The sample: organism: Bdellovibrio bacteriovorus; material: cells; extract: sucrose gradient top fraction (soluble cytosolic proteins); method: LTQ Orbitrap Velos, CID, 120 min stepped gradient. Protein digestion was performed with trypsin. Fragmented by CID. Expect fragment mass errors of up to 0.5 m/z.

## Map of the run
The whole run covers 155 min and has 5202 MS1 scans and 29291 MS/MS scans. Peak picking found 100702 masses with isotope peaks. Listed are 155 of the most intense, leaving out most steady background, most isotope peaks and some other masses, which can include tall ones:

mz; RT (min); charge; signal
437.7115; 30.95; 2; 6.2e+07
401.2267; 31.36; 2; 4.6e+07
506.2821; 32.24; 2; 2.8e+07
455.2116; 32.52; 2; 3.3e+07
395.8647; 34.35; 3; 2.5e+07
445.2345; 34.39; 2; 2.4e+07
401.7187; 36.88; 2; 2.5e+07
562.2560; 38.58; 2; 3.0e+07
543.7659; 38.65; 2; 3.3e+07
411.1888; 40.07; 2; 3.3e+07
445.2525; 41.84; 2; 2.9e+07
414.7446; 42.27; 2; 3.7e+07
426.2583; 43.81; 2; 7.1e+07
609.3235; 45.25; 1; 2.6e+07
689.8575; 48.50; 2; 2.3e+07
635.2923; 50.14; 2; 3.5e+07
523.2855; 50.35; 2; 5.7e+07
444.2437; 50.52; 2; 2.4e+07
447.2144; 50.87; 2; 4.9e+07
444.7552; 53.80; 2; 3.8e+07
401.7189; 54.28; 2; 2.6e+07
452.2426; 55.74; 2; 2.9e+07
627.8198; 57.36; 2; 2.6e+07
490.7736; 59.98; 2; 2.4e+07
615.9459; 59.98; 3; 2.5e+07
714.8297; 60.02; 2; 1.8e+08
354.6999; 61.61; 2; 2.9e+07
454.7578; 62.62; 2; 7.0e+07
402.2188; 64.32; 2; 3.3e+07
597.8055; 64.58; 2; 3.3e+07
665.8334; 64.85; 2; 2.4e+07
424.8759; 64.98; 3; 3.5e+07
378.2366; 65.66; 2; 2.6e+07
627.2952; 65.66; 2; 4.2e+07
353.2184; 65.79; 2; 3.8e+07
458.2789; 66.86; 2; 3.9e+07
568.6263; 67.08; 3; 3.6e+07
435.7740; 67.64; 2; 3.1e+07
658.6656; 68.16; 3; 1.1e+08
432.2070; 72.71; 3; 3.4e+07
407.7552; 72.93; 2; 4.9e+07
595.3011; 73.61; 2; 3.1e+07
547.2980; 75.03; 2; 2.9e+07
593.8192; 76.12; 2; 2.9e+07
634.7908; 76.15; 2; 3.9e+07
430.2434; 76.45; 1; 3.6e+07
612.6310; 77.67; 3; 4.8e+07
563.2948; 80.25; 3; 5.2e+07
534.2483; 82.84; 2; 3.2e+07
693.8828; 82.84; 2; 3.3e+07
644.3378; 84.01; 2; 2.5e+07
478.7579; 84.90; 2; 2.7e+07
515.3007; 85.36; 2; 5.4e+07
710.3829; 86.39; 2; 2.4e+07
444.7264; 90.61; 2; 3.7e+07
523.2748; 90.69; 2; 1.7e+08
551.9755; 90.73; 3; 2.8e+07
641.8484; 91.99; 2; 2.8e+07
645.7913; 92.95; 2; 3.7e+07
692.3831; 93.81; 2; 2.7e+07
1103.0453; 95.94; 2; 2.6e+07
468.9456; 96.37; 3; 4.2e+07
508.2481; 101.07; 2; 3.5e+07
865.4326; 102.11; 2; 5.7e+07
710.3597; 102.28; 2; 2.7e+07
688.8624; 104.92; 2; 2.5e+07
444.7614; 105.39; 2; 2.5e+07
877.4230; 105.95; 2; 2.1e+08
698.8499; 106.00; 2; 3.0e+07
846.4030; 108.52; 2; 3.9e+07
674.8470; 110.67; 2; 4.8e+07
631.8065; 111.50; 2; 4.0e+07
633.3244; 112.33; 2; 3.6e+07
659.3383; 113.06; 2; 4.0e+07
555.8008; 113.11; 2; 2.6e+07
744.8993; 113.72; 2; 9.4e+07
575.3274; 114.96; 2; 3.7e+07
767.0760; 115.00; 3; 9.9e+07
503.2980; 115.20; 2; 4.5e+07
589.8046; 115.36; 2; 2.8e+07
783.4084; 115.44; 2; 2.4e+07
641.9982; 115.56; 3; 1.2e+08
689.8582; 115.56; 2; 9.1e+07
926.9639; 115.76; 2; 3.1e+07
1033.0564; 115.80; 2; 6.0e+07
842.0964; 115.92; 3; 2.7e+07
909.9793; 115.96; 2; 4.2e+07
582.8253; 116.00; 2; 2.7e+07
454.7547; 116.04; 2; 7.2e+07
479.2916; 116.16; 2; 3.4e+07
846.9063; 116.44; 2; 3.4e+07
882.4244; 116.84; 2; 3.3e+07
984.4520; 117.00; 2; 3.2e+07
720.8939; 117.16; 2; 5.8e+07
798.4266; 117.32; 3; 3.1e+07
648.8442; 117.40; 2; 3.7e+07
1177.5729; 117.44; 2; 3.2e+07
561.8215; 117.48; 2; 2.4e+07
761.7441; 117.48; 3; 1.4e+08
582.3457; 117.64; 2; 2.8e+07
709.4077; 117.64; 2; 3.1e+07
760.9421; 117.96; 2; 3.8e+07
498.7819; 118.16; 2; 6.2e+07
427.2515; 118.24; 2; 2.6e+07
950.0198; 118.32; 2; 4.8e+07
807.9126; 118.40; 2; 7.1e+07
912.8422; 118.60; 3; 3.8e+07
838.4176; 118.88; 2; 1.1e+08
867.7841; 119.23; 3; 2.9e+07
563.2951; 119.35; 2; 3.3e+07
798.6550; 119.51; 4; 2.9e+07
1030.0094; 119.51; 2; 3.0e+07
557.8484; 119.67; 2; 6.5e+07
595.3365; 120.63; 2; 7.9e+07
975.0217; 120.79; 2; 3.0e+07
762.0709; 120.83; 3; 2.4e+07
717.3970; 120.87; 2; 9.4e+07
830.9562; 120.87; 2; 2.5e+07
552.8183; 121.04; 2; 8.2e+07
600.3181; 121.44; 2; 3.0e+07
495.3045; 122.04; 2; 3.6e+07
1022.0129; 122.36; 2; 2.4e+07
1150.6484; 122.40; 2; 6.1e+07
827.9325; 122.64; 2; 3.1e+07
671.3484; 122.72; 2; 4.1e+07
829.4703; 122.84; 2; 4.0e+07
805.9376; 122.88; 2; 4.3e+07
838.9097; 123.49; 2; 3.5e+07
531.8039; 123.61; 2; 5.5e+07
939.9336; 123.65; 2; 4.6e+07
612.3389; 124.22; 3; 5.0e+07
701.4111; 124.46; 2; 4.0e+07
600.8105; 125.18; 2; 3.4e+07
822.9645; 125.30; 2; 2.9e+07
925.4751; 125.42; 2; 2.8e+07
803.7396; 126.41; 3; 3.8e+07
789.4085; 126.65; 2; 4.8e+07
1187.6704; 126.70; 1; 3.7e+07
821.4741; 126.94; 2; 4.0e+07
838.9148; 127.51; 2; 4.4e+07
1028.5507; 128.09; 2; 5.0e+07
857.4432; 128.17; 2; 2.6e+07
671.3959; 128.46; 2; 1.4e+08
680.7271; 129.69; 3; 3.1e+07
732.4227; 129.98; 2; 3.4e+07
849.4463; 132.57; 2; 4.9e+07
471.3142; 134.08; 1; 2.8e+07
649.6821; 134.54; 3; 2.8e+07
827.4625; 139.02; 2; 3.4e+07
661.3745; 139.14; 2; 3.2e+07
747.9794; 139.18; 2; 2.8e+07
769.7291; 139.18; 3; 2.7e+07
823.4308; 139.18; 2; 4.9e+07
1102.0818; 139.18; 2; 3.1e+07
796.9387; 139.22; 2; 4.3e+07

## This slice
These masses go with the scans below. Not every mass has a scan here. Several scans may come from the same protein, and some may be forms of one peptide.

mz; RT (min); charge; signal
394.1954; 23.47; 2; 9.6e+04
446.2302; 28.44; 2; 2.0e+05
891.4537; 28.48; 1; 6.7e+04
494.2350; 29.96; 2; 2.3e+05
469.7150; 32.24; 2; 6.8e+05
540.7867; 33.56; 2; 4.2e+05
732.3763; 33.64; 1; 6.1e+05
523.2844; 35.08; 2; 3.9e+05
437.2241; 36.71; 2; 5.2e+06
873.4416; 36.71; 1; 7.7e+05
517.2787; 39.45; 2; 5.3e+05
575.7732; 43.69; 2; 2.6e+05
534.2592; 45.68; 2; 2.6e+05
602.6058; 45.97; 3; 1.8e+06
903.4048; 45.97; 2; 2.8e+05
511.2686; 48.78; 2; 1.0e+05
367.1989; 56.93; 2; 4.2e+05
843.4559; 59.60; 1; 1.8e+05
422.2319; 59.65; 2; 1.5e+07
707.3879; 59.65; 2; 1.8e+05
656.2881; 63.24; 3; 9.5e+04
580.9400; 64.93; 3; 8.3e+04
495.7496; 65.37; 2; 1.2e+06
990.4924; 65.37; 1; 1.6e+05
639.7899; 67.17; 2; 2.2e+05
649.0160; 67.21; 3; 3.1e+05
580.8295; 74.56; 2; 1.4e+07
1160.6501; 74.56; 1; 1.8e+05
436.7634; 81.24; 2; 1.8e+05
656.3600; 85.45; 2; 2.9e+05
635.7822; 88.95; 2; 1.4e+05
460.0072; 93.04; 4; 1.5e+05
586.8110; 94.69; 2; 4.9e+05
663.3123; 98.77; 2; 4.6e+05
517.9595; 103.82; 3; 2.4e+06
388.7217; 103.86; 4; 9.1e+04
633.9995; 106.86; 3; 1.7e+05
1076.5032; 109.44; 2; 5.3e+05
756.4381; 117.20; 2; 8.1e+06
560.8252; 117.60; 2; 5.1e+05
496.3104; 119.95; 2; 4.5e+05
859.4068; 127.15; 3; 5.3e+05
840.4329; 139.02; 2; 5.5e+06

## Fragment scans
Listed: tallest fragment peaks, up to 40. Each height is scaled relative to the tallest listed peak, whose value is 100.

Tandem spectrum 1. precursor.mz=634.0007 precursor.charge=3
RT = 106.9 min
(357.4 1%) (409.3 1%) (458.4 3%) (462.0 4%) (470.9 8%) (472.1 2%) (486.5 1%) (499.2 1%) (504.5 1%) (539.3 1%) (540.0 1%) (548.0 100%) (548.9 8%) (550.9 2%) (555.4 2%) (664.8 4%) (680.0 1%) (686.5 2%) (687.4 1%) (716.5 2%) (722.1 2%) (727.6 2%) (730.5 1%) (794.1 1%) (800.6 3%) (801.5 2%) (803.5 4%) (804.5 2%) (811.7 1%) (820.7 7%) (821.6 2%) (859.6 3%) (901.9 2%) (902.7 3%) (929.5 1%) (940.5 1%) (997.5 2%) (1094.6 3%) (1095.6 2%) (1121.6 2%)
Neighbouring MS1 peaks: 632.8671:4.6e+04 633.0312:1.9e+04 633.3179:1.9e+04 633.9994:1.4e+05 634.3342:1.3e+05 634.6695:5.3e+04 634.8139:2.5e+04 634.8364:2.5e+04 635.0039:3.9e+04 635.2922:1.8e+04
Fragment ions: 458.4: y4; 686.5: y6 +LD; 800.6: y7 +N; 820.7: y14++; 901.9: y15++ +Y; 722.1: b12++
Rank 1: PYWKPEVAENLDTPLK
Probability correct: 0.90
Could also be: none found
Protein: Thiosulfate sulfurtransferase (sseA, Q6MKQ0)

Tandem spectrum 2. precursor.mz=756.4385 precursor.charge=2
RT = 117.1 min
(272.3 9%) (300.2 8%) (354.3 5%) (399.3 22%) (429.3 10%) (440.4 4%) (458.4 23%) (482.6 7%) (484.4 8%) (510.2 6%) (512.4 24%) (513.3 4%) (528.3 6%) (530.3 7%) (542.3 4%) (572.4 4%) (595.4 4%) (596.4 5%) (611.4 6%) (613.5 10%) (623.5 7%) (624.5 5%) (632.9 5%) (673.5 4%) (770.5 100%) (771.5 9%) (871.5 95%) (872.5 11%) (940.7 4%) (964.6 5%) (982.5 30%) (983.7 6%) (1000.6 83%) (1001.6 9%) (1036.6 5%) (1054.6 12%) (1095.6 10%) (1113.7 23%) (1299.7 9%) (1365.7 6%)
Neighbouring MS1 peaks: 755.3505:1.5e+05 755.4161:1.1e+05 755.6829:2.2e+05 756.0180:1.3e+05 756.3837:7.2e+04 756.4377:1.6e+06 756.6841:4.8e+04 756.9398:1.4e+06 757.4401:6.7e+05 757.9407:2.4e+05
Fragment ions: 572.4: y4; 1000.6: y8; 1113.7: y9 +I; 399.3: b4; 512.4: b5 +I; 940.7: b9; 982.5: y8-H2O; 1095.6: y9-H2O; 623.5: b6-NH3; 1036.6: b10-NH3; 484.4: a5; 513.3: b5 isotope; 983.7: y8-H2O isotope; 1001.6: y8 isotope
Rank 1: LALTIKNADLFHR
Probability correct: 0.35
Could also be: IVIVSEENTPAVLK (prob. 0.30)

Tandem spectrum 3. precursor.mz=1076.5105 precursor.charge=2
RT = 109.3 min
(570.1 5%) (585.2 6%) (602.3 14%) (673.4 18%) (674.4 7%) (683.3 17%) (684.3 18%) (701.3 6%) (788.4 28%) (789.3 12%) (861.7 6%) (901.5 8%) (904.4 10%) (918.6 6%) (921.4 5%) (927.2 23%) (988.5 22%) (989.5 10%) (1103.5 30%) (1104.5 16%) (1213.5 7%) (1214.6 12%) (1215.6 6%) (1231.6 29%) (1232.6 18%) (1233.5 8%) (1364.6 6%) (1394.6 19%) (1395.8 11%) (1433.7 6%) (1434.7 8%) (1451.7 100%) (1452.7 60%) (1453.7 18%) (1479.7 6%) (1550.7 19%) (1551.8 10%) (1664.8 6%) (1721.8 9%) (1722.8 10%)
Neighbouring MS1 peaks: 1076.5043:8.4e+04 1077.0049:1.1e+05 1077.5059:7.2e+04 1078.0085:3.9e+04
Fragment ions: 673.4: y6; 788.4: y7 +D; 901.5: y8 +L; 988.5: y9 +S; 1103.5: y10 +D; 1231.6: y11 +Q; 1394.6: y12 +Y; 1451.7: y13 +G; 1721.8: y16 +GNV; 861.7: y16++; 927.2: y17++ +M; 701.3: b7; 921.4: b9 +GY; 1364.6: b13; 1479.7: b14 +D; 1213.5: y11-H2O; 1214.6: y11-NH3; 1433.7: y13-H2O; 1434.7: y13-NH3; 683.3: b7-H2O; 684.3: b7-NH3; 904.4: b9-NH3; 602.3: b6 or y5; 1550.7: y14 or b15; 674.4: y6 isotope; 789.3: y7 isotope; 989.5: y9 isotope; 1104.5: y10 isotope; 1215.6: y11-NH3 isotope; 1232.6: y11 isotope; 1395.8: y12 isotope; 1452.7: y13 isotope; 1722.8: y16 isotope
Rank 1: EVAMGNVGYQDSLDANEAIR
Probability correct: 0.90
Could also be: none found
Protein: DNA-directed RNA polymerase subunit omega (rpoZ, Q6MMQ7)

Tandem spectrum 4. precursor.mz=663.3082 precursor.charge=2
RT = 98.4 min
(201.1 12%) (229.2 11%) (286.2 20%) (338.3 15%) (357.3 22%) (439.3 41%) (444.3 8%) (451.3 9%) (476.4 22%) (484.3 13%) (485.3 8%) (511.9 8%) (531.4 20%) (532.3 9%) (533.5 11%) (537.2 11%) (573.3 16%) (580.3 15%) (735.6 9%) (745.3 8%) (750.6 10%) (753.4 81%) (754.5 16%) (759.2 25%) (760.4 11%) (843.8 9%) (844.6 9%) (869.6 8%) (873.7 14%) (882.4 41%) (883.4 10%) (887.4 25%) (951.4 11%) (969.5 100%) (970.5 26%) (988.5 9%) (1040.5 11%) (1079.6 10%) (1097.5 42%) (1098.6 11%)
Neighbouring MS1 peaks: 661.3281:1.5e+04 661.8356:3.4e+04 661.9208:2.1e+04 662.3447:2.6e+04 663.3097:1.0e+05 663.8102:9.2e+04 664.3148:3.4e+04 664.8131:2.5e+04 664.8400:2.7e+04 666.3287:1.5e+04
Fragment ions: 338.3: y2 +YR; 439.3: y3 +T; 753.4: y5 +WQ; 882.4: y6 +E; 969.5: y7 +S; 1040.5: y8 +A; 1097.5: y9 +G; 229.2: b2 +DL; 286.2: b3 +G; 357.3: b4 +A; 444.3: b5 +S; 573.3: b6 +E; 759.2: b7 +W; 887.4: b8 +Q; 988.5: b9 +T; 476.4: y7-H2O++; 511.9: y8-H2O++; 201.1: a2; 754.5: y5 isotope; 760.4: b7 isotope; 883.4: y6 isotope; 1098.6: y9 isotope
Rank 1: DLGASEWQTYR
Probability correct: 0.99
Could also be: none found
Protein: Spermidine/putrescine transport system permease protein (potC, Q6MN42)

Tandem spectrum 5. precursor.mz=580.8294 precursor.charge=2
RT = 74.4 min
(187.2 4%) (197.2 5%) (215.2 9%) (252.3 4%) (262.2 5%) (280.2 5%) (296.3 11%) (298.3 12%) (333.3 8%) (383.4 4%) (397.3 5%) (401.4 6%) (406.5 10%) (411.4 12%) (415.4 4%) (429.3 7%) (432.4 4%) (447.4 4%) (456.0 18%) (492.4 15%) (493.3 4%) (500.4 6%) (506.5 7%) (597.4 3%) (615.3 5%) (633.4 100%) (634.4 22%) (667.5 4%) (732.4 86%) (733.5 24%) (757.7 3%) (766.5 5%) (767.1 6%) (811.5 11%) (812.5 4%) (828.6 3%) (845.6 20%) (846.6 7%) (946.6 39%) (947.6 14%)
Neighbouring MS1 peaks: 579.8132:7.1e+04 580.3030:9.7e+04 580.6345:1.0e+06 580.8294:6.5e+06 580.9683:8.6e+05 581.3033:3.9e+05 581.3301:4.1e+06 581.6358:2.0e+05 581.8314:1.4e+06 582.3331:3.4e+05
Fragment ions: 262.2: y2 +DK; 333.3: y3 +A; 432.4: y4 +V; 633.4: y6 +SN; 732.4: y7 +V; 845.6: y8 +L; 946.6: y9 +T; 215.2: b2 +LT; 429.3: b4 +TL; 828.6: b8; 197.2: b2-H2O; 298.3: b3-H2O; 411.4: b4-H2O; 597.4: b6-H2O; 811.5: b8-NH3; 187.2: a2; 401.4: a4; 500.4: a5; 634.4: y6 isotope; 733.5: y7 isotope; 812.5: b8-NH3 isotope; 846.6: y8 isotope; 947.6: y9 isotope
Rank 1: LTTLVSNVADK
Probability correct: 0.99
Could also be: none found
Protein: Serine protein kinase (prkA, Q6MR70)

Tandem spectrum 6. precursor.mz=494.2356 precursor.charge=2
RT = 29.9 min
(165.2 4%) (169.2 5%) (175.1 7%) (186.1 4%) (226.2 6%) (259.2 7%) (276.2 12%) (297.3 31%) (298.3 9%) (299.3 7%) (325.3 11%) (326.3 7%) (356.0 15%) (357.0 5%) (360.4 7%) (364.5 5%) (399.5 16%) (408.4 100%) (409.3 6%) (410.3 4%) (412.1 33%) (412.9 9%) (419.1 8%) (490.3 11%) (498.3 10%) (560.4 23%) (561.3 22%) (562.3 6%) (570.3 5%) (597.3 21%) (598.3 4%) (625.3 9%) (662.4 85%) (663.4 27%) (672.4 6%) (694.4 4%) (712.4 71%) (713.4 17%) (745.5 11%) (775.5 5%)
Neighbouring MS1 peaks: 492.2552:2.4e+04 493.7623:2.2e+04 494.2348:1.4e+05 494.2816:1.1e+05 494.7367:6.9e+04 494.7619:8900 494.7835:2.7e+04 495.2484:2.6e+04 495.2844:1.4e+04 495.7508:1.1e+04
Fragment ions: 175.1: y1 +R; 498.3: y4 +DHA; 597.3: y5 +V; 712.4: y6 +D; 276.2: b2 +FQ; 490.3: b4 +DV; 694.4: y6-H2O; 259.2: b2-NH3; 598.3: y5 isotope; 713.4: y6 isotope
Rank 1: FQDVDHAR
Probability correct: 0.98
Could also be: none found
Protein: Lipoprotein releasing system transmembrane protein (lolC, Q6MMY1)

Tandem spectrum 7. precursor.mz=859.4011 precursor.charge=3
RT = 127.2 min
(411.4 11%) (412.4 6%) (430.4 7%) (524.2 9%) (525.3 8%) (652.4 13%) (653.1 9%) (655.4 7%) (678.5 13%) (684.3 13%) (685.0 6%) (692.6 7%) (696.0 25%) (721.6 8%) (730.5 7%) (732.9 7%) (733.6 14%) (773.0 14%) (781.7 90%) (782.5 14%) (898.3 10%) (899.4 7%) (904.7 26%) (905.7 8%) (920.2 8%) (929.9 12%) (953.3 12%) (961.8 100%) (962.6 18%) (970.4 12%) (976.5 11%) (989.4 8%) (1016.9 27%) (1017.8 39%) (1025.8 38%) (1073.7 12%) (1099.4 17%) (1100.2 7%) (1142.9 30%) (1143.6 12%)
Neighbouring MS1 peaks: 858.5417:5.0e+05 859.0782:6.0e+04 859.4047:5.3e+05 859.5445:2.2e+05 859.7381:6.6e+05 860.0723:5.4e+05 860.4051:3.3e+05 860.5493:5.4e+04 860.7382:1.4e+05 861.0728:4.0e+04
Fragment ions: 976.5: y8; 652.4: y11++ +PVM; 696.0: y12++ +S; 781.7: y14++ +GN; 1025.8: y18++; 684.3: y18+++; 1099.4: y19++ +F; 1142.9: y20++ +S; 898.3: b7-H2O; 904.7: y16++ or b16++; 961.8: y17++ or b17++
Rank 1: EYSFQNM[Oxidation]VGNSPVMHAIYDMVK
Probability correct: 0.90
Could also be: none found
Protein: Regulator protein pilR (pilR, Q6MMW0)

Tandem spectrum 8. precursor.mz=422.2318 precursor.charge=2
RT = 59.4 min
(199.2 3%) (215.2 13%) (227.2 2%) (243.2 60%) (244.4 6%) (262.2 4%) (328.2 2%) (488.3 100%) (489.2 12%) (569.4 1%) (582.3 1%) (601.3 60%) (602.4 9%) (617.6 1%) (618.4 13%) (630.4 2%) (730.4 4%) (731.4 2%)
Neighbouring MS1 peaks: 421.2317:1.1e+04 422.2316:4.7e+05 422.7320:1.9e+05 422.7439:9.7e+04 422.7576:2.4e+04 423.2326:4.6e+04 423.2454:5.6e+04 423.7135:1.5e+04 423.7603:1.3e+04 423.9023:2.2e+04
Fragment ions: 262.2: y2 +SR; 488.3: y4 +PE; 601.3: y5 +I; 730.4: y6 +E; 243.2: b2 +IE; 582.3: b5 +IPE; 215.2: a2; 328.2: a3; 489.2: y4 isotope; 602.4: y5 isotope; 731.4: y6 isotope
Rank 1: IEIPESR
Probability correct: 0.99
Could also be: none found
Protein: Serine protein kinase (prkA, Q6MR70)

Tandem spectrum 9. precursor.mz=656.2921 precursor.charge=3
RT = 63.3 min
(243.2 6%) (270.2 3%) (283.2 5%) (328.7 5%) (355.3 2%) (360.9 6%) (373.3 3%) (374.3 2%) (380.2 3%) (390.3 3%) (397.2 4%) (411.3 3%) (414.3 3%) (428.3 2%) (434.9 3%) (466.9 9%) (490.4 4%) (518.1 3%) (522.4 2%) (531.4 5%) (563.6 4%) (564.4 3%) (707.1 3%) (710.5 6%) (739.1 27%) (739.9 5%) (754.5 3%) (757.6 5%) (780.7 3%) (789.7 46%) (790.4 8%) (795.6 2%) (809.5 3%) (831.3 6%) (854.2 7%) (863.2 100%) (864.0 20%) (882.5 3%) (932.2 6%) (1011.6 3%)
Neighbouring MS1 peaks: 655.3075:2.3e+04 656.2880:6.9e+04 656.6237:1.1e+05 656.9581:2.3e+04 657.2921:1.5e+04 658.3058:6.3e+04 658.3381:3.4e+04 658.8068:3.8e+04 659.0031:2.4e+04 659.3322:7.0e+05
Fragment ions: 466.9: y7++; 739.1: y12++; 789.7: y13++ +T; 863.2: y14++ +F; 243.2: b2 +NQ; 518.1: b9++
Rank 1: NQFTGNDEEPDERLM[Oxidation]R
Probability correct: 0.99
Could also be: none found
Protein: Serine protein kinase (prkA, Q6MR70)

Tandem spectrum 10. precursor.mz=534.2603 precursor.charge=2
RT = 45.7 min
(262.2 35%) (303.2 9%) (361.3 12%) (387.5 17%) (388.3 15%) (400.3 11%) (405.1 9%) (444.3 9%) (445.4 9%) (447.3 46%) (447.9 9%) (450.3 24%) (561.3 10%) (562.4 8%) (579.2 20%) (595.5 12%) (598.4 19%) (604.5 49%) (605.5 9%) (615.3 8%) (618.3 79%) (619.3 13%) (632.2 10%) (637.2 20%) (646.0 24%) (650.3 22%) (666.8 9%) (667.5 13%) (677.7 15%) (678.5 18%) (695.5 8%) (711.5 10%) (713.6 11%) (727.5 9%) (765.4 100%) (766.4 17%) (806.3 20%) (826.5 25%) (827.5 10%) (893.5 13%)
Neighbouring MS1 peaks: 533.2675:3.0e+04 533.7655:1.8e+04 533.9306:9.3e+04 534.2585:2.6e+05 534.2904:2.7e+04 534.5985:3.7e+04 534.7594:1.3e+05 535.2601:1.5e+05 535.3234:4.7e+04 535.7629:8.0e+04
Fragment ions: 262.2: y2 +SR; 361.3: y3 +V; 618.3: y6 +EAG; 765.4: y7 +F; 447.3: y8++ +Q; 303.2: b3 +SSQ; 450.3: b4 +F; 579.2: b5 +E; 650.3: b6 +A; 806.3: b8 +GV; 561.3: b5-H2O; 632.2: b6-H2O; 893.5: y8 or b9; 619.3: y6 isotope; 766.4: y7 isotope
Rank 1: SSQFEAGVSR
Probability correct: 0.99
Could also be: none found
Protein: General secretion pathway protein C (gspC, Q6MMM7)

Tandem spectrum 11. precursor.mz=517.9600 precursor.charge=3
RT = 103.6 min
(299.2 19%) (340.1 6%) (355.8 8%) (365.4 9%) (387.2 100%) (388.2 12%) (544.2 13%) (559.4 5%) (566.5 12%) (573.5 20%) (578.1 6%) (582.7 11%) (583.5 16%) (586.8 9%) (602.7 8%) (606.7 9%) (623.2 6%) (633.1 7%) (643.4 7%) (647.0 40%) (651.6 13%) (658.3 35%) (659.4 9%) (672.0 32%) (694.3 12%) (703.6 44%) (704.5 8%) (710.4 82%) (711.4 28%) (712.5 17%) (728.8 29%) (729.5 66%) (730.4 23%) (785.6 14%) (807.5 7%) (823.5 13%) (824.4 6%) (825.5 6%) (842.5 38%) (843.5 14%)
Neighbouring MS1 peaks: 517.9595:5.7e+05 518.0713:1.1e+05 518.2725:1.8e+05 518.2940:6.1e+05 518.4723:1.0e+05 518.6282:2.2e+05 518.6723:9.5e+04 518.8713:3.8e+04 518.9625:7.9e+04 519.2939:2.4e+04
Fragment ions: 544.2: y4; 658.3: y5 +N; 729.5: y6 +A; 365.4: y6++; 842.5: y7 +L; 583.5: y10++ +IPL; 387.2: b3 +RDD; 299.2: b5++ +IP; 710.4: b6 +L; 355.8: b6++; 823.5: b7 +L; 573.5: b10++ +ANH; 647.0: b11++ +F; 703.6: b12++ +L; 825.5: y7-NH3; 388.2: b3 isotope; 659.4: y5 isotope; 711.4: b6 isotope; 730.4: y6 isotope; 824.4: b7 isotope; 843.5: y7 isotope
Rank 1: RDDIPLLANHFLK
Probability correct: 0.98
Could also be: none found
Protein: Regulator protein pilR (pilR, Q6MMW0)

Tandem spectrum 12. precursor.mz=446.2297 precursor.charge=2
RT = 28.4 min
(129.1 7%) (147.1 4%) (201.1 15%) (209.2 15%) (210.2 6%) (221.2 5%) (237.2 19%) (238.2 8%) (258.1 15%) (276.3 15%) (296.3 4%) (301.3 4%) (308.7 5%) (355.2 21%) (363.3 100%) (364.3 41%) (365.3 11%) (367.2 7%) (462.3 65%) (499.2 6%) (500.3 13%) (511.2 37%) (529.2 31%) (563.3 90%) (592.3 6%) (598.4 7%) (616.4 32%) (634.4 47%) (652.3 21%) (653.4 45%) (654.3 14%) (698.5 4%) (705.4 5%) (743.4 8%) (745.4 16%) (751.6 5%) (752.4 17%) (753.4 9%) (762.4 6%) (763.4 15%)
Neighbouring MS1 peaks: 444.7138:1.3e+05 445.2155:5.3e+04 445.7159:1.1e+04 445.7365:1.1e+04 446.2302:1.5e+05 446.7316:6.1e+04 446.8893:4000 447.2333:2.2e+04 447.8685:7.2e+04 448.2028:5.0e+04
Fragment ions: 276.3: y2 +TR; 363.3: y3 +S; 462.3: y4 +V; 563.3: y5 +T; 634.4: y6 +A; 763.4: y7 +E; 129.1: b2 +GA; 258.1: b3 +E; 529.2: b6 +ATV; 616.4: b7 +S; 745.4: y7-H2O; 511.2: b6-H2O; 598.4: b7-H2O
Rank 1: GAEATVSTR
Probability correct: 0.99
Could also be: none found
Protein: DNA-directed RNA polymerase subunit omega (rpoZ, Q6MMQ7)

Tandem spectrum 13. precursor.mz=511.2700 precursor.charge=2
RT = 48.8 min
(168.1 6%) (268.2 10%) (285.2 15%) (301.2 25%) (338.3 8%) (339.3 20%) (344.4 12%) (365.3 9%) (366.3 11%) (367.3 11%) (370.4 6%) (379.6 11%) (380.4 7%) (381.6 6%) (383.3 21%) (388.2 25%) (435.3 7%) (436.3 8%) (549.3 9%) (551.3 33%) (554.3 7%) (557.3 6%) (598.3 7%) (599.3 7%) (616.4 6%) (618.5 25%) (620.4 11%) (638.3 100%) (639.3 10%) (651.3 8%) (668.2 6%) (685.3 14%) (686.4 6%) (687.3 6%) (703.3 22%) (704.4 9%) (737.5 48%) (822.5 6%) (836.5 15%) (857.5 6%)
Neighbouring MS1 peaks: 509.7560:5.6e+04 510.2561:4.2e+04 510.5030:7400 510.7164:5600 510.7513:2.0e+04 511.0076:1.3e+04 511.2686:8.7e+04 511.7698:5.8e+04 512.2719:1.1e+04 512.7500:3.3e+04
Fragment ions: 301.2: y3 +PGK; 388.2: y4 +S; 551.3: y5 +Y; 638.3: y6 +S; 737.5: y7 +V; 836.5: y8 +V; 285.2: b3 +QGV; 370.4: y4-H2O; 620.4: y6-H2O; 168.1: b2-H2O; 268.2: b3-NH3; 366.3: b4-H2O; 616.4: b6-H2O; 703.3: b7-H2O; 857.5: b9-H2O; 639.3: y6 isotope
Rank 1: QGVVSYSPGK
Probability correct: 0.99
Could also be: none found
Protein: General secretion pathway protein C (gspC, Q6MMM7)

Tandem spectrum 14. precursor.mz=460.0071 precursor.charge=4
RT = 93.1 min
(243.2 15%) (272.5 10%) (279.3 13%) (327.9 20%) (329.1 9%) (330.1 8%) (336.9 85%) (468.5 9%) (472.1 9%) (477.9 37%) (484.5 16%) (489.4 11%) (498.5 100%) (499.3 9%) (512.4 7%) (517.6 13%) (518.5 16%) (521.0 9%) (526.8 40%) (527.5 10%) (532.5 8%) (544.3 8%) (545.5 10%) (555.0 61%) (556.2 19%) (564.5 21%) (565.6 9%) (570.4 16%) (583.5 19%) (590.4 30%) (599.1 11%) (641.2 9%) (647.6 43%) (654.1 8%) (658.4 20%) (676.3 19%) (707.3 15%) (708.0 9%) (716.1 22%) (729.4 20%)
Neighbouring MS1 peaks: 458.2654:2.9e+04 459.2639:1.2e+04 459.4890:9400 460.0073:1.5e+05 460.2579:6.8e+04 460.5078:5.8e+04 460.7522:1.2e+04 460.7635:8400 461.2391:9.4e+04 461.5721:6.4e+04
Relative to scan 11, this peptide measures about 285.14 Da heavier. Shared peaks include scan 11's y4, y5, y6 and y10++. Moved by the same mass, divided by the ion's charge: scan 11's b6++ to 498.5 (b8++ here), b10++ to 716.1 (b12++ here).
Fragment ions: 544.3: y4; 658.4: y5 +N; 729.4: y6 +A; 583.5: y10++; 641.2: y11++ +D; 279.3: b4++; 336.9: b5++ +D; 498.5: b8++ +IPL; 555.0: b9++ +L; 590.4: b10++ +A; 647.6: b11++ +N; 716.1: b12++ +H; 477.9: b12+++; 243.2: y2-NH3; 489.4: b8-H2O++; 526.8: y9++ or b13+++
Rank 1: ERRDDIPLLANHFLK
Probability correct: 0.98
Could also be: none found
Protein: Regulator protein pilR (pilR, Q6MMW0)

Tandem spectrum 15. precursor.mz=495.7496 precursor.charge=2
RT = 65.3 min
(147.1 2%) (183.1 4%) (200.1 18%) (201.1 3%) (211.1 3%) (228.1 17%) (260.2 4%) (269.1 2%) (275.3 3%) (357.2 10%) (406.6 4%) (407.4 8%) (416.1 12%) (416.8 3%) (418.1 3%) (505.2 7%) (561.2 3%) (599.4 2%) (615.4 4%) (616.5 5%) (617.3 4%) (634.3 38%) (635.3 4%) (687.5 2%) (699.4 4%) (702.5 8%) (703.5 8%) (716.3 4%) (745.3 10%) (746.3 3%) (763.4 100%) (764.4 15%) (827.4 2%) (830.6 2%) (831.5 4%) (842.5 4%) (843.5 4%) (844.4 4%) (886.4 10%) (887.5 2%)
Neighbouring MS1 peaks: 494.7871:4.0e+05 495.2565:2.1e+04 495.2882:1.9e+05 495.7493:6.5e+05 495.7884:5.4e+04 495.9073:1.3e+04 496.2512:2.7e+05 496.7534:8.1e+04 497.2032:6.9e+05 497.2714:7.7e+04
Fragment ions: 147.1: y1 +K; 275.3: y2 +Q; 505.2: y4 +MV; 634.3: y5 +E; 763.4: y6 +E; 228.1: b2 +NL; 716.3: b6; 844.4: b7 +Q; 745.3: y6-H2O; 211.1: b2-NH3; 599.4: b5-H2O; 699.4: b6-NH3; 827.4: b7-NH3; 200.1: a2; 357.2: b3 or y3-NH3; 635.3: y5 isotope; 764.4: y6 isotope
Rank 1: NLEEMVQK
Probability correct: 0.99
Could also be: none found
Protein: Regulator protein pilR (pilR, Q6MMW0)

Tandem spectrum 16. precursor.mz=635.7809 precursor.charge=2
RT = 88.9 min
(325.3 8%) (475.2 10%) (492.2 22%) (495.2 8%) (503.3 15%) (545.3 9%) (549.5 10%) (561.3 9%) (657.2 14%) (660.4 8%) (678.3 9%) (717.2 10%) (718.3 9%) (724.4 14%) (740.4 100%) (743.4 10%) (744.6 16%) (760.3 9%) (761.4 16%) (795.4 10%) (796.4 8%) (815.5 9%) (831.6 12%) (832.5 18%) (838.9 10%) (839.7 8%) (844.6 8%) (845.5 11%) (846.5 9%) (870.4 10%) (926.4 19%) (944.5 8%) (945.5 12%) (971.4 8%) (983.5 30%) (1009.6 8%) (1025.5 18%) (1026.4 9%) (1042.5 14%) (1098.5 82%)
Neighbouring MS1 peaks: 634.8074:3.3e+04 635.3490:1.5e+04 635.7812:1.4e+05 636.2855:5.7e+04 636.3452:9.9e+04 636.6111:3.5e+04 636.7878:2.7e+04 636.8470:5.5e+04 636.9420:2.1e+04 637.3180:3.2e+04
Fragment ions: 492.2: y4; 740.4: y6 +FT; 926.4: y7 +W; 983.5: y8 +G; 1098.5: y9 +D; 678.3: b6; 1009.6: b9 +TTE; 475.2: y4-NH3; 660.4: b6-H2O
Rank 1: TADGWFTTEDK
Probability correct: 0.99
Could also be: none found
Protein: MenE O-succinylbenzoate-CoA ligase (menE, Q6MQC6)

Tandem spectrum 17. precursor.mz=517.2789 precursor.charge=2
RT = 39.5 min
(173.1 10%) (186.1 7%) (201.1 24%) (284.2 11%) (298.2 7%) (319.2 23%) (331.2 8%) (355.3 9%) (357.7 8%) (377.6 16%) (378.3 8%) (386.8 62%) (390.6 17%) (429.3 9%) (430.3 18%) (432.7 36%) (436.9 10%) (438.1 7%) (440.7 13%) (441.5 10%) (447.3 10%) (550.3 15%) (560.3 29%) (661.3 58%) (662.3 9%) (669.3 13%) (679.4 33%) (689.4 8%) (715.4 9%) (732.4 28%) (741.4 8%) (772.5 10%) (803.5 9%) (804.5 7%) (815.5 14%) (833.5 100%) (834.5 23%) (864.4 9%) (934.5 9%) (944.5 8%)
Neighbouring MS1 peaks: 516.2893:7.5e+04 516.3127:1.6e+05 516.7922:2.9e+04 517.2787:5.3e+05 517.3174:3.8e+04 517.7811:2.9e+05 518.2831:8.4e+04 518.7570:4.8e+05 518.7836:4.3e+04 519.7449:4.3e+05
Fragment ions: 319.2: y3 +GDK; 447.3: y4 +Q; 560.3: y5 +L; 661.3: y6 +T; 331.2: y6++; 732.4: y7 +A; 833.5: y8 +T; 934.5: y9 +T; 201.1: b2 +VT; 715.4: b7; 772.5: b8 +G; 429.3: y4-H2O; 430.3: y4-NH3; 357.7: y7-H2O++; 815.5: y8-H2O; 284.2: b3-H2O; 355.3: b4-H2O; 173.1: a2; 662.3: y6 isotope; 834.5: y8 isotope
Rank 1: VTTATLQGDK
Probability correct: 0.99
Could also be: none found
Protein: Protein glutaminase domain-containing protein (Bd2842, Q6MJD7)

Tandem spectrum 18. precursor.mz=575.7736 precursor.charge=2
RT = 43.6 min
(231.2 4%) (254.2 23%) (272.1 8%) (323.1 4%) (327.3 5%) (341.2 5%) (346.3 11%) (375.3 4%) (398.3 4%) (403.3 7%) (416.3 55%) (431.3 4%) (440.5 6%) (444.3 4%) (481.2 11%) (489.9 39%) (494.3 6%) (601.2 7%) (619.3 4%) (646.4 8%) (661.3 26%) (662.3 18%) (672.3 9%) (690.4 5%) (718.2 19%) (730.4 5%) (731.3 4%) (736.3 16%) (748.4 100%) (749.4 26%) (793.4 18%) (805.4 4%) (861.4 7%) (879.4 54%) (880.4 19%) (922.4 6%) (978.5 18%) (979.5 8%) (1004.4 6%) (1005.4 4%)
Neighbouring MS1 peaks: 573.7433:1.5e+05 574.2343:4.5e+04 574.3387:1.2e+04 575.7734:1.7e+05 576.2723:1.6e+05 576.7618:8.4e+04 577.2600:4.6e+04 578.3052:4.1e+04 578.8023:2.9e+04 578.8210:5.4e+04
Fragment ions: 346.3: y3 +AQK; 661.3: y6 +EAD; 748.4: y7 +S; 879.4: y8 +M; 440.5: y8++; 978.5: y9 +V; 489.9: y9++; 272.1: b3 +ATV; 403.3: b4 +M; 619.3: b6 +SE; 690.4: b7 +A; 805.4: b8 +D; 1004.4: b10 +AQ; 444.3: y4-NH3; 730.4: y7-H2O; 861.4: y8-H2O; 254.2: b3-H2O; 672.3: b7-H2O; 375.3: a4; 749.4: y7 isotope; 880.4: y8 isotope; 979.5: y9 isotope; 1005.4: b10 isotope
Rank 1: ATVMSEADAQK
Probability correct: 0.99
Could also be: none found
Protein: Protein glutaminase domain-containing protein (Bd2842, Q6MJD7)

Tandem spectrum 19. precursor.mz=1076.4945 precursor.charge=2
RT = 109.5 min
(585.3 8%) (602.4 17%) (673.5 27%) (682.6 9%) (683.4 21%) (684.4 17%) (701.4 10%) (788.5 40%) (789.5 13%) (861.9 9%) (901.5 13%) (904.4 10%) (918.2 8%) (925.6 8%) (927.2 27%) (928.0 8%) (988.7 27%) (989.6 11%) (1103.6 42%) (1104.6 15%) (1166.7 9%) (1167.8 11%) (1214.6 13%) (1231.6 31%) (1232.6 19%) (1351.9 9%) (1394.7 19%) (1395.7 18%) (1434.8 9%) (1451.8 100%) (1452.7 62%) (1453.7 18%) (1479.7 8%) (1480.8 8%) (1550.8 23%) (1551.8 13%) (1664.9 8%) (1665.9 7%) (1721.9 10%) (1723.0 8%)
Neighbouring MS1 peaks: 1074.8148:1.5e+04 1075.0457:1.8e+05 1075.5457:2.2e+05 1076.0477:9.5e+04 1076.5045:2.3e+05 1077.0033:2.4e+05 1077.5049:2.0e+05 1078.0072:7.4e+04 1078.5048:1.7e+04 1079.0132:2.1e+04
Same precursor as scan 3 and at about the same time. Recurring here: that scan's y8, y9, y10, y11, y12, y13, y16 and y17++.
Fragment ions: 673.5: y6; 788.5: y7 +D; 901.5: y8 +L; 988.7: y9 +S; 1103.6: y10 +D; 1231.6: y11 +Q; 1394.7: y12 +Y; 1451.8: y13 +G; 1664.9: y15 +NV; 1721.9: y16 +G; 927.2: y17++ +M; 701.4: b7; 1479.7: b14; 1214.6: y11-NH3; 1434.8: y13-NH3; 918.2: y17-H2O++; 683.4: b7-H2O; 904.4: b9-NH3; 585.3: b6-NH3 or y5-NH3; 602.4: y5 or b6; 1550.8: y14 or b15; 789.5: y7 isotope; 989.6: y9 isotope; 1104.6: y10 isotope; 1232.6: y11 isotope; 1395.7: y12 isotope; 1452.7: y13 isotope; 1480.8: b14 isotope; 1665.9: y15 isotope; 1723.0: y16 isotope
Rank 1: EVAMGNVGYQDSLDANEAIR
Probability correct: 0.90
Could also be: none found
Protein: DNA-directed RNA polymerase subunit omega (rpoZ, Q6MMQ7)

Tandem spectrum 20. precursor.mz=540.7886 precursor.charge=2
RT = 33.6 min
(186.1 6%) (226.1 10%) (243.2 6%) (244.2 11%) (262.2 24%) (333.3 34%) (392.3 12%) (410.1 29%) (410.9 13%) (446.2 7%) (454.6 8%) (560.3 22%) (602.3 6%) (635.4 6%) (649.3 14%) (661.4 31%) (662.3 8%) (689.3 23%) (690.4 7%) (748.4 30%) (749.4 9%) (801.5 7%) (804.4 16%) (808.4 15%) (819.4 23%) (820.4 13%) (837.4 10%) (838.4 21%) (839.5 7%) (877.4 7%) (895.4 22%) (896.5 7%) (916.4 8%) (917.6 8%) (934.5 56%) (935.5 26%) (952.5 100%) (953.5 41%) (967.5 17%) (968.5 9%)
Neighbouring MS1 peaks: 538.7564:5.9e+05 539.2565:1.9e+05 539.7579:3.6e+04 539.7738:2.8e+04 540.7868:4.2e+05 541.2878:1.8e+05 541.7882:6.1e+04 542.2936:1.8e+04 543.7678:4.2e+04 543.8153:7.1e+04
Fragment ions: 262.2: y2 +DK; 333.3: y3 +A; 560.3: y6 +GAV; 661.4: y7 +T; 808.4: y8 +F; 895.4: y9 +S; 952.5: y10 +G; 186.1: b2 +KG; 649.3: b7; 748.4: b8 +V; 819.4: b9 +A; 934.5: b10 +D; 244.2: y2-H2O; 243.2: y5-H2O++; 877.4: y9-H2O; 801.5: b9-H2O; 916.4: b10-H2O; 392.3: a4; 662.3: y7 isotope; 749.4: b8 isotope; 820.4: b9 isotope; 896.5: y9 isotope; 953.5: y10 isotope
Rank 1: KGSFTGAVADK
Probability correct: 0.99
Could also be: none found
Protein: Regulator protein pilR (pilR, Q6MMW0)

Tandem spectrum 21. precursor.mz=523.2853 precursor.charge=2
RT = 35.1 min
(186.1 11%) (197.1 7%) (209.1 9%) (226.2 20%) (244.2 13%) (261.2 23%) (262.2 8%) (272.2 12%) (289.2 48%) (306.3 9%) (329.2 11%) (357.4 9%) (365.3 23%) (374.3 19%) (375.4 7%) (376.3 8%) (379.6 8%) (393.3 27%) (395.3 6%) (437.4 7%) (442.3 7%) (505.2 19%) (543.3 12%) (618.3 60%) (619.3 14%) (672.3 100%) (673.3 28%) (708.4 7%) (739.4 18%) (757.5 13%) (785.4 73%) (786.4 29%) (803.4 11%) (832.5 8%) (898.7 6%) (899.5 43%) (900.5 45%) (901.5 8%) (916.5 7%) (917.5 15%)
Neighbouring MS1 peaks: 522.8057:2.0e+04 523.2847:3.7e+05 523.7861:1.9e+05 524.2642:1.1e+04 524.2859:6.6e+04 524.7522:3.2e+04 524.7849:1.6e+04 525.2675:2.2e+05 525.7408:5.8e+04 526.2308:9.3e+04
Fragment ions: 261.2: y2 +NK; 374.3: y3 +I; 832.5: y7; 329.2: b3 +GRD; 442.3: b4 +I; 543.3: b5 +T; 272.2: b5++; 672.3: b6 +E; 785.4: b7 +I; 393.3: b7++; 899.5: b8 +N; 244.2: y2-NH3; 197.1: b2-NH3; 186.1: a2; 757.5: a7; 673.3: b6 isotope; 786.4: b7 isotope
Rank 1: GRDITEINK
Probability correct: 0.99
Could also be: none found
Protein: Probable periplasmic serine endoprotease DegP-like (algY, Q6MJH7)

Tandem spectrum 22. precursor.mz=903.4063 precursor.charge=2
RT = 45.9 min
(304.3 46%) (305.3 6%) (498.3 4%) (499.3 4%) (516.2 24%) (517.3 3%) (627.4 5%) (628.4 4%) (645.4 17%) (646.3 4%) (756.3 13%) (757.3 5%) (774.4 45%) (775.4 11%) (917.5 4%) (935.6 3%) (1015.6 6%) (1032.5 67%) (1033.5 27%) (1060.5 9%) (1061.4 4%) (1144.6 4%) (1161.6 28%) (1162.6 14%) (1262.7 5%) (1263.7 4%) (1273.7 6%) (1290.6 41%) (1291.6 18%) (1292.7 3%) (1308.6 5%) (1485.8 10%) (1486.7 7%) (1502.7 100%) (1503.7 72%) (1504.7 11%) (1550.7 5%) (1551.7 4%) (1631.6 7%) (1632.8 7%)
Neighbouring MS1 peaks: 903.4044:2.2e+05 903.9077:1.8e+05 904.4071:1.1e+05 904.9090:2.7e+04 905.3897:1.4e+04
Fragment ions: 304.3: y2 +ER; 516.2: y4 +PD; 774.4: y6 +EE; 1060.5: y9 +GND; 1308.6: y11 +FT; 1550.7: y13 +NQ; 498.3: b4; 917.5: b8; 1032.5: b9 +D; 1290.6: b11 +EE; 1502.7: b13 +PD; 1631.6: b14 +E; 499.3: y4-NH3; 756.3: y6-H2O; 1015.6: b9-NH3; 1273.7: b11-NH3; 1485.8: b13-NH3; 1262.7: a11; 645.4: y5 or b5; 1161.6: y10 or b10; 517.3: y4 isotope; 775.4: y6 isotope; 1033.5: b9 isotope; 1061.4: y9 isotope; 1291.6: b11 isotope; 1486.7: b13-NH3 isotope; 1503.7: b13 isotope; 1551.7: y13 isotope; 1632.8: b14 isotope
Rank 1: VRNQFTGNDEEPDER
Probability correct: 0.99
Could also be: none found
Protein: Serine protein kinase (prkA, Q6MR70)

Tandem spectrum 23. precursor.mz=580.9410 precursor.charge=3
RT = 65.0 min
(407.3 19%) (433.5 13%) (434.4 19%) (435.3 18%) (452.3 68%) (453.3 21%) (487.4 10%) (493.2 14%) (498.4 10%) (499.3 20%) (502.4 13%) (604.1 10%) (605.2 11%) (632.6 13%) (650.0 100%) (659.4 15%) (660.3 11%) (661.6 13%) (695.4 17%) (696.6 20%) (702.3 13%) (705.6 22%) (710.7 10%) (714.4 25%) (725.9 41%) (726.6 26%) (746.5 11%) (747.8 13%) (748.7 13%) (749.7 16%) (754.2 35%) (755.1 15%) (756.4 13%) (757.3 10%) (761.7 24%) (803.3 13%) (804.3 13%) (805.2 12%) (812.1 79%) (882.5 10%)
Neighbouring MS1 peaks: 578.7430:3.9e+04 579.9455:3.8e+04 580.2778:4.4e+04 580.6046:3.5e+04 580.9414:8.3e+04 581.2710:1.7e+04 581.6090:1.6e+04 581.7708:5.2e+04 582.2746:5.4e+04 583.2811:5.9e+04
Fragment ions: none
Rank 1: unknown

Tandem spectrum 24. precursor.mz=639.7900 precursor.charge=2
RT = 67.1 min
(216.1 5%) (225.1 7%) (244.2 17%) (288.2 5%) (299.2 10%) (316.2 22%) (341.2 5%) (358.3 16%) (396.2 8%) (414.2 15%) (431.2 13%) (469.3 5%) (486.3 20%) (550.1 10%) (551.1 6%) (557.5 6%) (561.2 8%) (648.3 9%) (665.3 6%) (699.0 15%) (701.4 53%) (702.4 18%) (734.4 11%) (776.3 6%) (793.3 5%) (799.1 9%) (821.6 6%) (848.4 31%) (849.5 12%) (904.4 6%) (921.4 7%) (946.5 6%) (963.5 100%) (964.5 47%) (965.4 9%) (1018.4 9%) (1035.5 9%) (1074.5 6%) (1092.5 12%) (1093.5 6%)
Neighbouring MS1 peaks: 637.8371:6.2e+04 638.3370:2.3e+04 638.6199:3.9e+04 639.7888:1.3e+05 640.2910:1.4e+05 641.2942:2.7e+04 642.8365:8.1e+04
Fragment ions: 244.2: y2 +PK; 358.3: y3 +N; 486.3: y4 +Q; 701.4: y6 +SQ; 848.4: y7 +F; 963.5: y8 +D; 1092.5: y9 +E; 316.2: b2 +WE; 431.2: b3 +D; 665.3: b5 +FS; 793.3: b6 +Q; 921.4: b7 +Q; 1035.5: b8 +N; 341.2: y3-NH3; 469.3: y4-NH3; 946.5: y8-NH3; 1074.5: y9-H2O; 414.2: b3-NH3; 561.2: b4-NH3; 776.3: b6-NH3; 904.4: b7-NH3; 1018.4: b8-NH3; 288.2: a2; 702.4: y6 isotope; 849.5: y7 isotope; 964.5: y8 isotope; 1093.5: y9 isotope
Rank 1: WEDFSQQNPK
Probability correct: 0.99
Could also be: none found
Protein: Thiosulfate sulfurtransferase (sseA, Q6MKQ0)

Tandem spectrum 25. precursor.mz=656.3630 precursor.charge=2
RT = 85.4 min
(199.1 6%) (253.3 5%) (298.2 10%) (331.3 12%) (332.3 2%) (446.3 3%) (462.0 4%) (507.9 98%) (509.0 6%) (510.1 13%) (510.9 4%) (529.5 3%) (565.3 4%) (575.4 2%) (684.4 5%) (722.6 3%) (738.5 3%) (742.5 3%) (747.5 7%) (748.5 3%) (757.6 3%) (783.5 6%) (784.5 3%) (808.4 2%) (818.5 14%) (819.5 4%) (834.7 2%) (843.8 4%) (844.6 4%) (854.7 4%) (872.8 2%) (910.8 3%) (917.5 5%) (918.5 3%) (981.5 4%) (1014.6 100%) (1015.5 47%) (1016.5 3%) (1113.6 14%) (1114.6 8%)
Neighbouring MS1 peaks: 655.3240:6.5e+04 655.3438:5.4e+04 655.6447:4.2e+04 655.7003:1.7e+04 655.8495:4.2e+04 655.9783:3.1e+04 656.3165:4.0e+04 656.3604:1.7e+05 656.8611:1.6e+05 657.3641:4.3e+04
Fragment ions: 331.3: y3 +PSK; 446.3: y4 +D; 747.5: y7 +DSV; 818.5: y8 +A; 917.5: y9 +V; 1014.6: y10 +P; 507.9: y10++; 1113.6: y11 +V; 199.1: b2 +VV; 298.2: b3 +V; 565.3: b6 +PVA; 981.5: b10; 748.5: y7 isotope; 819.5: y8 isotope; 918.5: y9 isotope; 1015.5: y10 isotope; 1114.6: y11 isotope
Rank 1: VVVPVADSVDPSK
Probability correct: 0.99
Could also be: none found
Protein: Lipoprotein releasing system transmembrane protein (lolC, Q6MMY1)

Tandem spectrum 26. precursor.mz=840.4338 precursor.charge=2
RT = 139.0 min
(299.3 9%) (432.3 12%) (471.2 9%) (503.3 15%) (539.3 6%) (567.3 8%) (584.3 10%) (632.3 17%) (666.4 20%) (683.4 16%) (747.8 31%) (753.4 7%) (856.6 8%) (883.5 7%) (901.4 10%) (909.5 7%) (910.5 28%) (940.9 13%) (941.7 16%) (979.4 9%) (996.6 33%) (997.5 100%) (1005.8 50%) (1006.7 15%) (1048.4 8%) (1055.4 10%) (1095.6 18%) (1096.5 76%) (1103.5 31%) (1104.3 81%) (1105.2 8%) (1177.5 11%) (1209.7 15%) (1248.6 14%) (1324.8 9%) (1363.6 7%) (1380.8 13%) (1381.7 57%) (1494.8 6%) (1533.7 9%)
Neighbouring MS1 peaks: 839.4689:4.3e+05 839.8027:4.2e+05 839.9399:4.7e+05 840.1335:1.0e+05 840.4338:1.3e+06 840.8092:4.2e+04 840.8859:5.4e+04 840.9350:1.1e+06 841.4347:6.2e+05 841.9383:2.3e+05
Fragment ions: none
Rank 1: no confident match

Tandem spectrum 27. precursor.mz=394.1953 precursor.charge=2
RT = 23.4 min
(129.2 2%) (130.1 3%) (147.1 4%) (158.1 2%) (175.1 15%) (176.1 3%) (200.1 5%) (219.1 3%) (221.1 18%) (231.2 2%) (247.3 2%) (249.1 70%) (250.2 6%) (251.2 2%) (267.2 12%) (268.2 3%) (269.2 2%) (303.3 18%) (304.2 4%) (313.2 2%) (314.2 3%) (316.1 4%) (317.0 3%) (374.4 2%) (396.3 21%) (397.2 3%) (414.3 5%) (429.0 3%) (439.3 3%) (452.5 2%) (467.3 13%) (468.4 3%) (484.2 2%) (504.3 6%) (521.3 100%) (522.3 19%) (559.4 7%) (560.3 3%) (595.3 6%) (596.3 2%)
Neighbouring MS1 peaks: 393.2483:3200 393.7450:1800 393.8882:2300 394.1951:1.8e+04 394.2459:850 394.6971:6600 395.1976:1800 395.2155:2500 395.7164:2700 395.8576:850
Fragment ions: none
Rank 1: unassigned

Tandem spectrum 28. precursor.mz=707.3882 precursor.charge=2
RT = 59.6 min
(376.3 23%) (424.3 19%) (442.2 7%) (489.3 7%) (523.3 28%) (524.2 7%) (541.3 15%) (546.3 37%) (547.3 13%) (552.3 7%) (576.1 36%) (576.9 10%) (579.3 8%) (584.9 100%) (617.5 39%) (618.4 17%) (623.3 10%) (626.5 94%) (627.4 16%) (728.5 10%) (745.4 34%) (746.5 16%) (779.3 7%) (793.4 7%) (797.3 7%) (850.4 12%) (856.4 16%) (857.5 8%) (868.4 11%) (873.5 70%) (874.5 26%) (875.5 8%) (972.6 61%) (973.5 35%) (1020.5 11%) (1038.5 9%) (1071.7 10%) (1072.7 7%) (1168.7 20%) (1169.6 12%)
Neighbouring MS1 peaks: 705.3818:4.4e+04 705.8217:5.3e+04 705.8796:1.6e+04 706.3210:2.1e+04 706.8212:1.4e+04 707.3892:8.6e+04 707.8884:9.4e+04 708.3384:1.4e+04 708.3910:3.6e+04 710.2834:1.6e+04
Fragment ions: 376.3: y3 +TQK; 489.3: y4 +L; 546.3: y5 +G; 617.5: y6 +A; 745.4: y7 +Q; 873.5: y8 +Q; 972.6: y9 +V; 1071.7: y10 +V; 1168.7: y11 +P; 584.9: y11++; 442.2: b5; 541.3: b6 +V; 797.3: b8 +QQ; 868.4: b9 +A; 1038.5: b11 +GL; 728.5: y7-NH3; 856.4: y8-NH3; 626.5: y12-H2O++; 424.3: b5-H2O; 523.3: b6-H2O; 779.3: b8-H2O; 850.4: b9-H2O; 1020.5: b11-H2O; 524.2: b6-H2O isotope; 547.3: y5 isotope; 618.4: y6 isotope; 746.5: y7 isotope; 857.5: y8-NH3 isotope; 874.5: y8 isotope; 973.5: y9 isotope; 1072.7: y10 isotope; 1169.6: y11 isotope
Rank 1: SGTPVVQQAGLTQK
Probability correct: 0.99
Could also be: none found
Protein: Pirin family protein (Bd3684, Q6MH72)

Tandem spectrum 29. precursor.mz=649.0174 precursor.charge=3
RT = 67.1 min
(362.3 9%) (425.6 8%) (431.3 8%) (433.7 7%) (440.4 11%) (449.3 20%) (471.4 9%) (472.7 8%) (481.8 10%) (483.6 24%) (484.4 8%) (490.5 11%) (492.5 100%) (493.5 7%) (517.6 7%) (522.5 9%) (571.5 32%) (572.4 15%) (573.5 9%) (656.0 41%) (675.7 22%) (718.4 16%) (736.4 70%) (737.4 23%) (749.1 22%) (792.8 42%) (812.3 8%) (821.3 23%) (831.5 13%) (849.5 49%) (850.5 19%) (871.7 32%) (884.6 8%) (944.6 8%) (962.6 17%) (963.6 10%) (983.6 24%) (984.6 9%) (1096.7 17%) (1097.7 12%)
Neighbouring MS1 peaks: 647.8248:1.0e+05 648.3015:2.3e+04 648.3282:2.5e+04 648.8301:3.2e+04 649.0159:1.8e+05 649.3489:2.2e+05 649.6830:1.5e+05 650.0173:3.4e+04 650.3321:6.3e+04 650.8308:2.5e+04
Fragment ions: 362.3: y4; 449.3: y5 +S; 736.4: y8 +TGE; 849.5: y9 +I; 425.6: y9++; 962.6: y10 +L; 481.8: y10++; 471.4: b4; 884.6: b8; 983.6: b9 +V; 492.5: b9++; 1096.7: b10 +L; 656.0: b12++ +IT; 749.1: b14++ +GE; 792.8: b15++ +S; 821.3: b16++ +G; 871.7: b17++ +T; 431.3: y5-H2O; 718.4: y8-H2O; 831.5: y9-H2O; 944.6: y10-H2O; 522.5: y11-H2O++; 675.7: b13-H2O++; 737.4: y8 isotope; 850.5: y9 isotope; 963.6: y10 isotope; 984.6: b9 isotope; 1097.7: b10 isotope
Rank 1: RVSQTPTNVLITGESGTGK
Probability correct: 0.99
Could also be: none found
Protein: Regulator protein pilR (pilR, Q6MMW0)

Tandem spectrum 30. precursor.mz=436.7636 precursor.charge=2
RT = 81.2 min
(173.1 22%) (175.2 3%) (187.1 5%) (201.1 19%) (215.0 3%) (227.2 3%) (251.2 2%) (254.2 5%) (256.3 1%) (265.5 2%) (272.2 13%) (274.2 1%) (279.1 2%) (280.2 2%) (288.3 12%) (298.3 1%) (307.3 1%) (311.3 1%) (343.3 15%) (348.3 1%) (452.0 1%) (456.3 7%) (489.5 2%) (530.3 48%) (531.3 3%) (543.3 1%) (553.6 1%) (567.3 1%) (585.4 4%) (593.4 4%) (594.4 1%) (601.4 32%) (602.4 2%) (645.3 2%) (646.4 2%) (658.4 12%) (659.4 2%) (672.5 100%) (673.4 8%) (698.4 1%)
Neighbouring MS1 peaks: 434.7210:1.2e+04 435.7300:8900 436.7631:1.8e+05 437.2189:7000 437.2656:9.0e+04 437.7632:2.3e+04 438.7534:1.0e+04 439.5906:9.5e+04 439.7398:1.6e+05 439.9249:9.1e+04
Fragment ions: 175.2: y1 +R; 288.3: y2 +I; 530.3: y4 +IE; 601.4: y5 +A; 672.5: y6 +A; 201.1: b2 +SL; 272.2: b3 +A; 343.3: b4 +A; 456.3: b5 +I; 585.4: b6 +E; 698.4: b7 +I; 254.2: b3-H2O; 173.1: a2; 531.3: y4 isotope; 602.4: y5 isotope; 673.4: y6 isotope
Rank 1: SLAAIEIR
Probability correct: 0.99
Could also be: none found
Protein: General secretion pathway protein C (gspC, Q6MMM7)

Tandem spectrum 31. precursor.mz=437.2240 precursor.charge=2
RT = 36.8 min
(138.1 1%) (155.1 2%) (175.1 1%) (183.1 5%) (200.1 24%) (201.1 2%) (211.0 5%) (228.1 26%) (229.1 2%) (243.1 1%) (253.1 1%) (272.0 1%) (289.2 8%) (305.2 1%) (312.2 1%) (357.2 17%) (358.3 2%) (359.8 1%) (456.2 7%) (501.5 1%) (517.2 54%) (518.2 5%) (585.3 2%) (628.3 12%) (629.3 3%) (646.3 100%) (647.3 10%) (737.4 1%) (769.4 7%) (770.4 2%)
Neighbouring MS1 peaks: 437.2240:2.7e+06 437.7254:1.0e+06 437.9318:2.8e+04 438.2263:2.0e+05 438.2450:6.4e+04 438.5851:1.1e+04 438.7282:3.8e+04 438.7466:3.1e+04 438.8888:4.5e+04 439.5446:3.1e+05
Fragment ions: 175.1: y1 +R; 289.2: y2 +N; 517.2: y4 +VE; 646.3: y5 +E; 228.1: b2 +NL; 357.2: b3 +E; 456.2: b4 +V; 585.3: b5 +E; 628.3: y5-H2O; 211.0: b2-NH3; 200.1: a2; 358.3: b3 isotope; 518.2: y4 isotope; 647.3: y5 isotope
Rank 1: NLEVENR
Probability correct: 0.99
Could also be: none found
Protein: Regulator protein pilR (pilR, Q6MMW0)

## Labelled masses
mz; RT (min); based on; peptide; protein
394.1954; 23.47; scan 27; unknown; -
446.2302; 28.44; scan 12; GAEATVSTR; rpoZ
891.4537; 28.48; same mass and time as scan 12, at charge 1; GAEATVSTR; rpoZ
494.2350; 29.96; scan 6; FQDVDHAR; lolC
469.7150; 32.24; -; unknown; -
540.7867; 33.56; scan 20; KGSFTGAVADK; pilR
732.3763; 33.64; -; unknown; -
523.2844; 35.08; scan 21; GRDITEINK; algY
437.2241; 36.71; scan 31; NLEVENR; pilR
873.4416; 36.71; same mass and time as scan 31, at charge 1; NLEVENR; pilR
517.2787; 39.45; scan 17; VTTATLQGDK; Protein glutaminase domain-containing protein (Q6MJD7)
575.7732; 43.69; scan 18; ATVMSEADAQK; Protein glutaminase domain-containing protein (Q6MJD7)
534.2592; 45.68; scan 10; SSQFEAGVSR; gspC
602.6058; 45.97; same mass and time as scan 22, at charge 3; VRNQFTGNDEEPDER; prkA
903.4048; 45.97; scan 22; VRNQFTGNDEEPDER; prkA
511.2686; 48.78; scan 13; QGVVSYSPGK; gspC
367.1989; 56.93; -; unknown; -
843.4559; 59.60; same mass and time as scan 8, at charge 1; IEIPESR; prkA
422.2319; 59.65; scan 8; IEIPESR; prkA
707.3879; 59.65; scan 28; SGTPVVQQAGLTQK; Pirin family protein (Q6MH72)
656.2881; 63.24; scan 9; NQFTGNDEEPDERLM[Oxidation]R; prkA
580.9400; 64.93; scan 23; unknown; -
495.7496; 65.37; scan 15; NLEEMVQK; pilR
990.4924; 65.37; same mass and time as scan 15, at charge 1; NLEEMVQK; pilR
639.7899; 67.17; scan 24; WEDFSQQNPK; sseA
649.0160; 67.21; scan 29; RVSQTPTNVLITGESGTGK; pilR
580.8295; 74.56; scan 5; LTTLVSNVADK; prkA
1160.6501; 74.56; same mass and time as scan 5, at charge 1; LTTLVSNVADK; prkA
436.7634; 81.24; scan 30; SLAAIEIR; gspC
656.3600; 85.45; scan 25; VVVPVADSVDPSK; lolC
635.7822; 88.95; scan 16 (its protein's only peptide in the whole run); TADGWFTTEDK; menE (rests on one peptide)
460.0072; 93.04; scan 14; ERRDDIPLLANHFLK; pilR
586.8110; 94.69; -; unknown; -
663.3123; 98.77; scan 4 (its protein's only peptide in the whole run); DLGASEWQTYR; potC (rests on one peptide)
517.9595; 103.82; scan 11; RDDIPLLANHFLK; pilR
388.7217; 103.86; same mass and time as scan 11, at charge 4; RDDIPLLANHFLK; pilR
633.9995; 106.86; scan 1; PYWKPEVAENLDTPLK; sseA
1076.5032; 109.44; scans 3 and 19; EVAMGNVGYQDSLDANEAIR; rpoZ
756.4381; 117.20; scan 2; LALTIKNADLFHR (only a guess); -
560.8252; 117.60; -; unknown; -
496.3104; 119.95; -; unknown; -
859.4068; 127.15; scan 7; EYSFQNM[Oxidation]VGNSPVMHAIYDMVK; pilR
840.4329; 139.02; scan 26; unknown; -

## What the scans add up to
- Scans 1 and 24: 2 peptides of Thiosulfate sulfurtransferase (sseA, Q6MKQ0). These scans cover residues 67-76 and 157-172 of its 281 residues.
- Scans 3, 12 and 19: 2 peptides of DNA-directed RNA polymerase subunit omega (rpoZ, Q6MMQ7). These scans cover residues 33-41 and 52-71 of its 79 residues.
- Scans 5, 8, 9 and 22: 4 peptides of Serine protein kinase (prkA, Q6MR70). These scans cover residues 561-578, 584-590 and 638-648 of its 691 residues.
- Scans 6 and 25: 2 peptides of Lipoprotein releasing system transmembrane protein (lolC, Q6MMY1). These scans cover residues 163-175 and 225-232 of its 405 residues.
- Scans 7, 11, 14, 15, 20, 29 and 31: 7 peptides of Regulator protein pilR (pilR, Q6MMW0). These scans cover residues 122-128, 137-177, 217-227, 286-293 and 316-330 of its 468 residues.
- Scans 10, 13 and 30: 3 peptides of General secretion pathway protein C (gspC, Q6MMM7). These scans cover residues 53-62, 120-127 and 130-139 of its 304 residues.
- Scans 17 and 18: 2 peptides of Protein glutaminase domain-containing protein (Bd2842, Q6MJD7). These scans cover residues 65-85 of its 267 residues.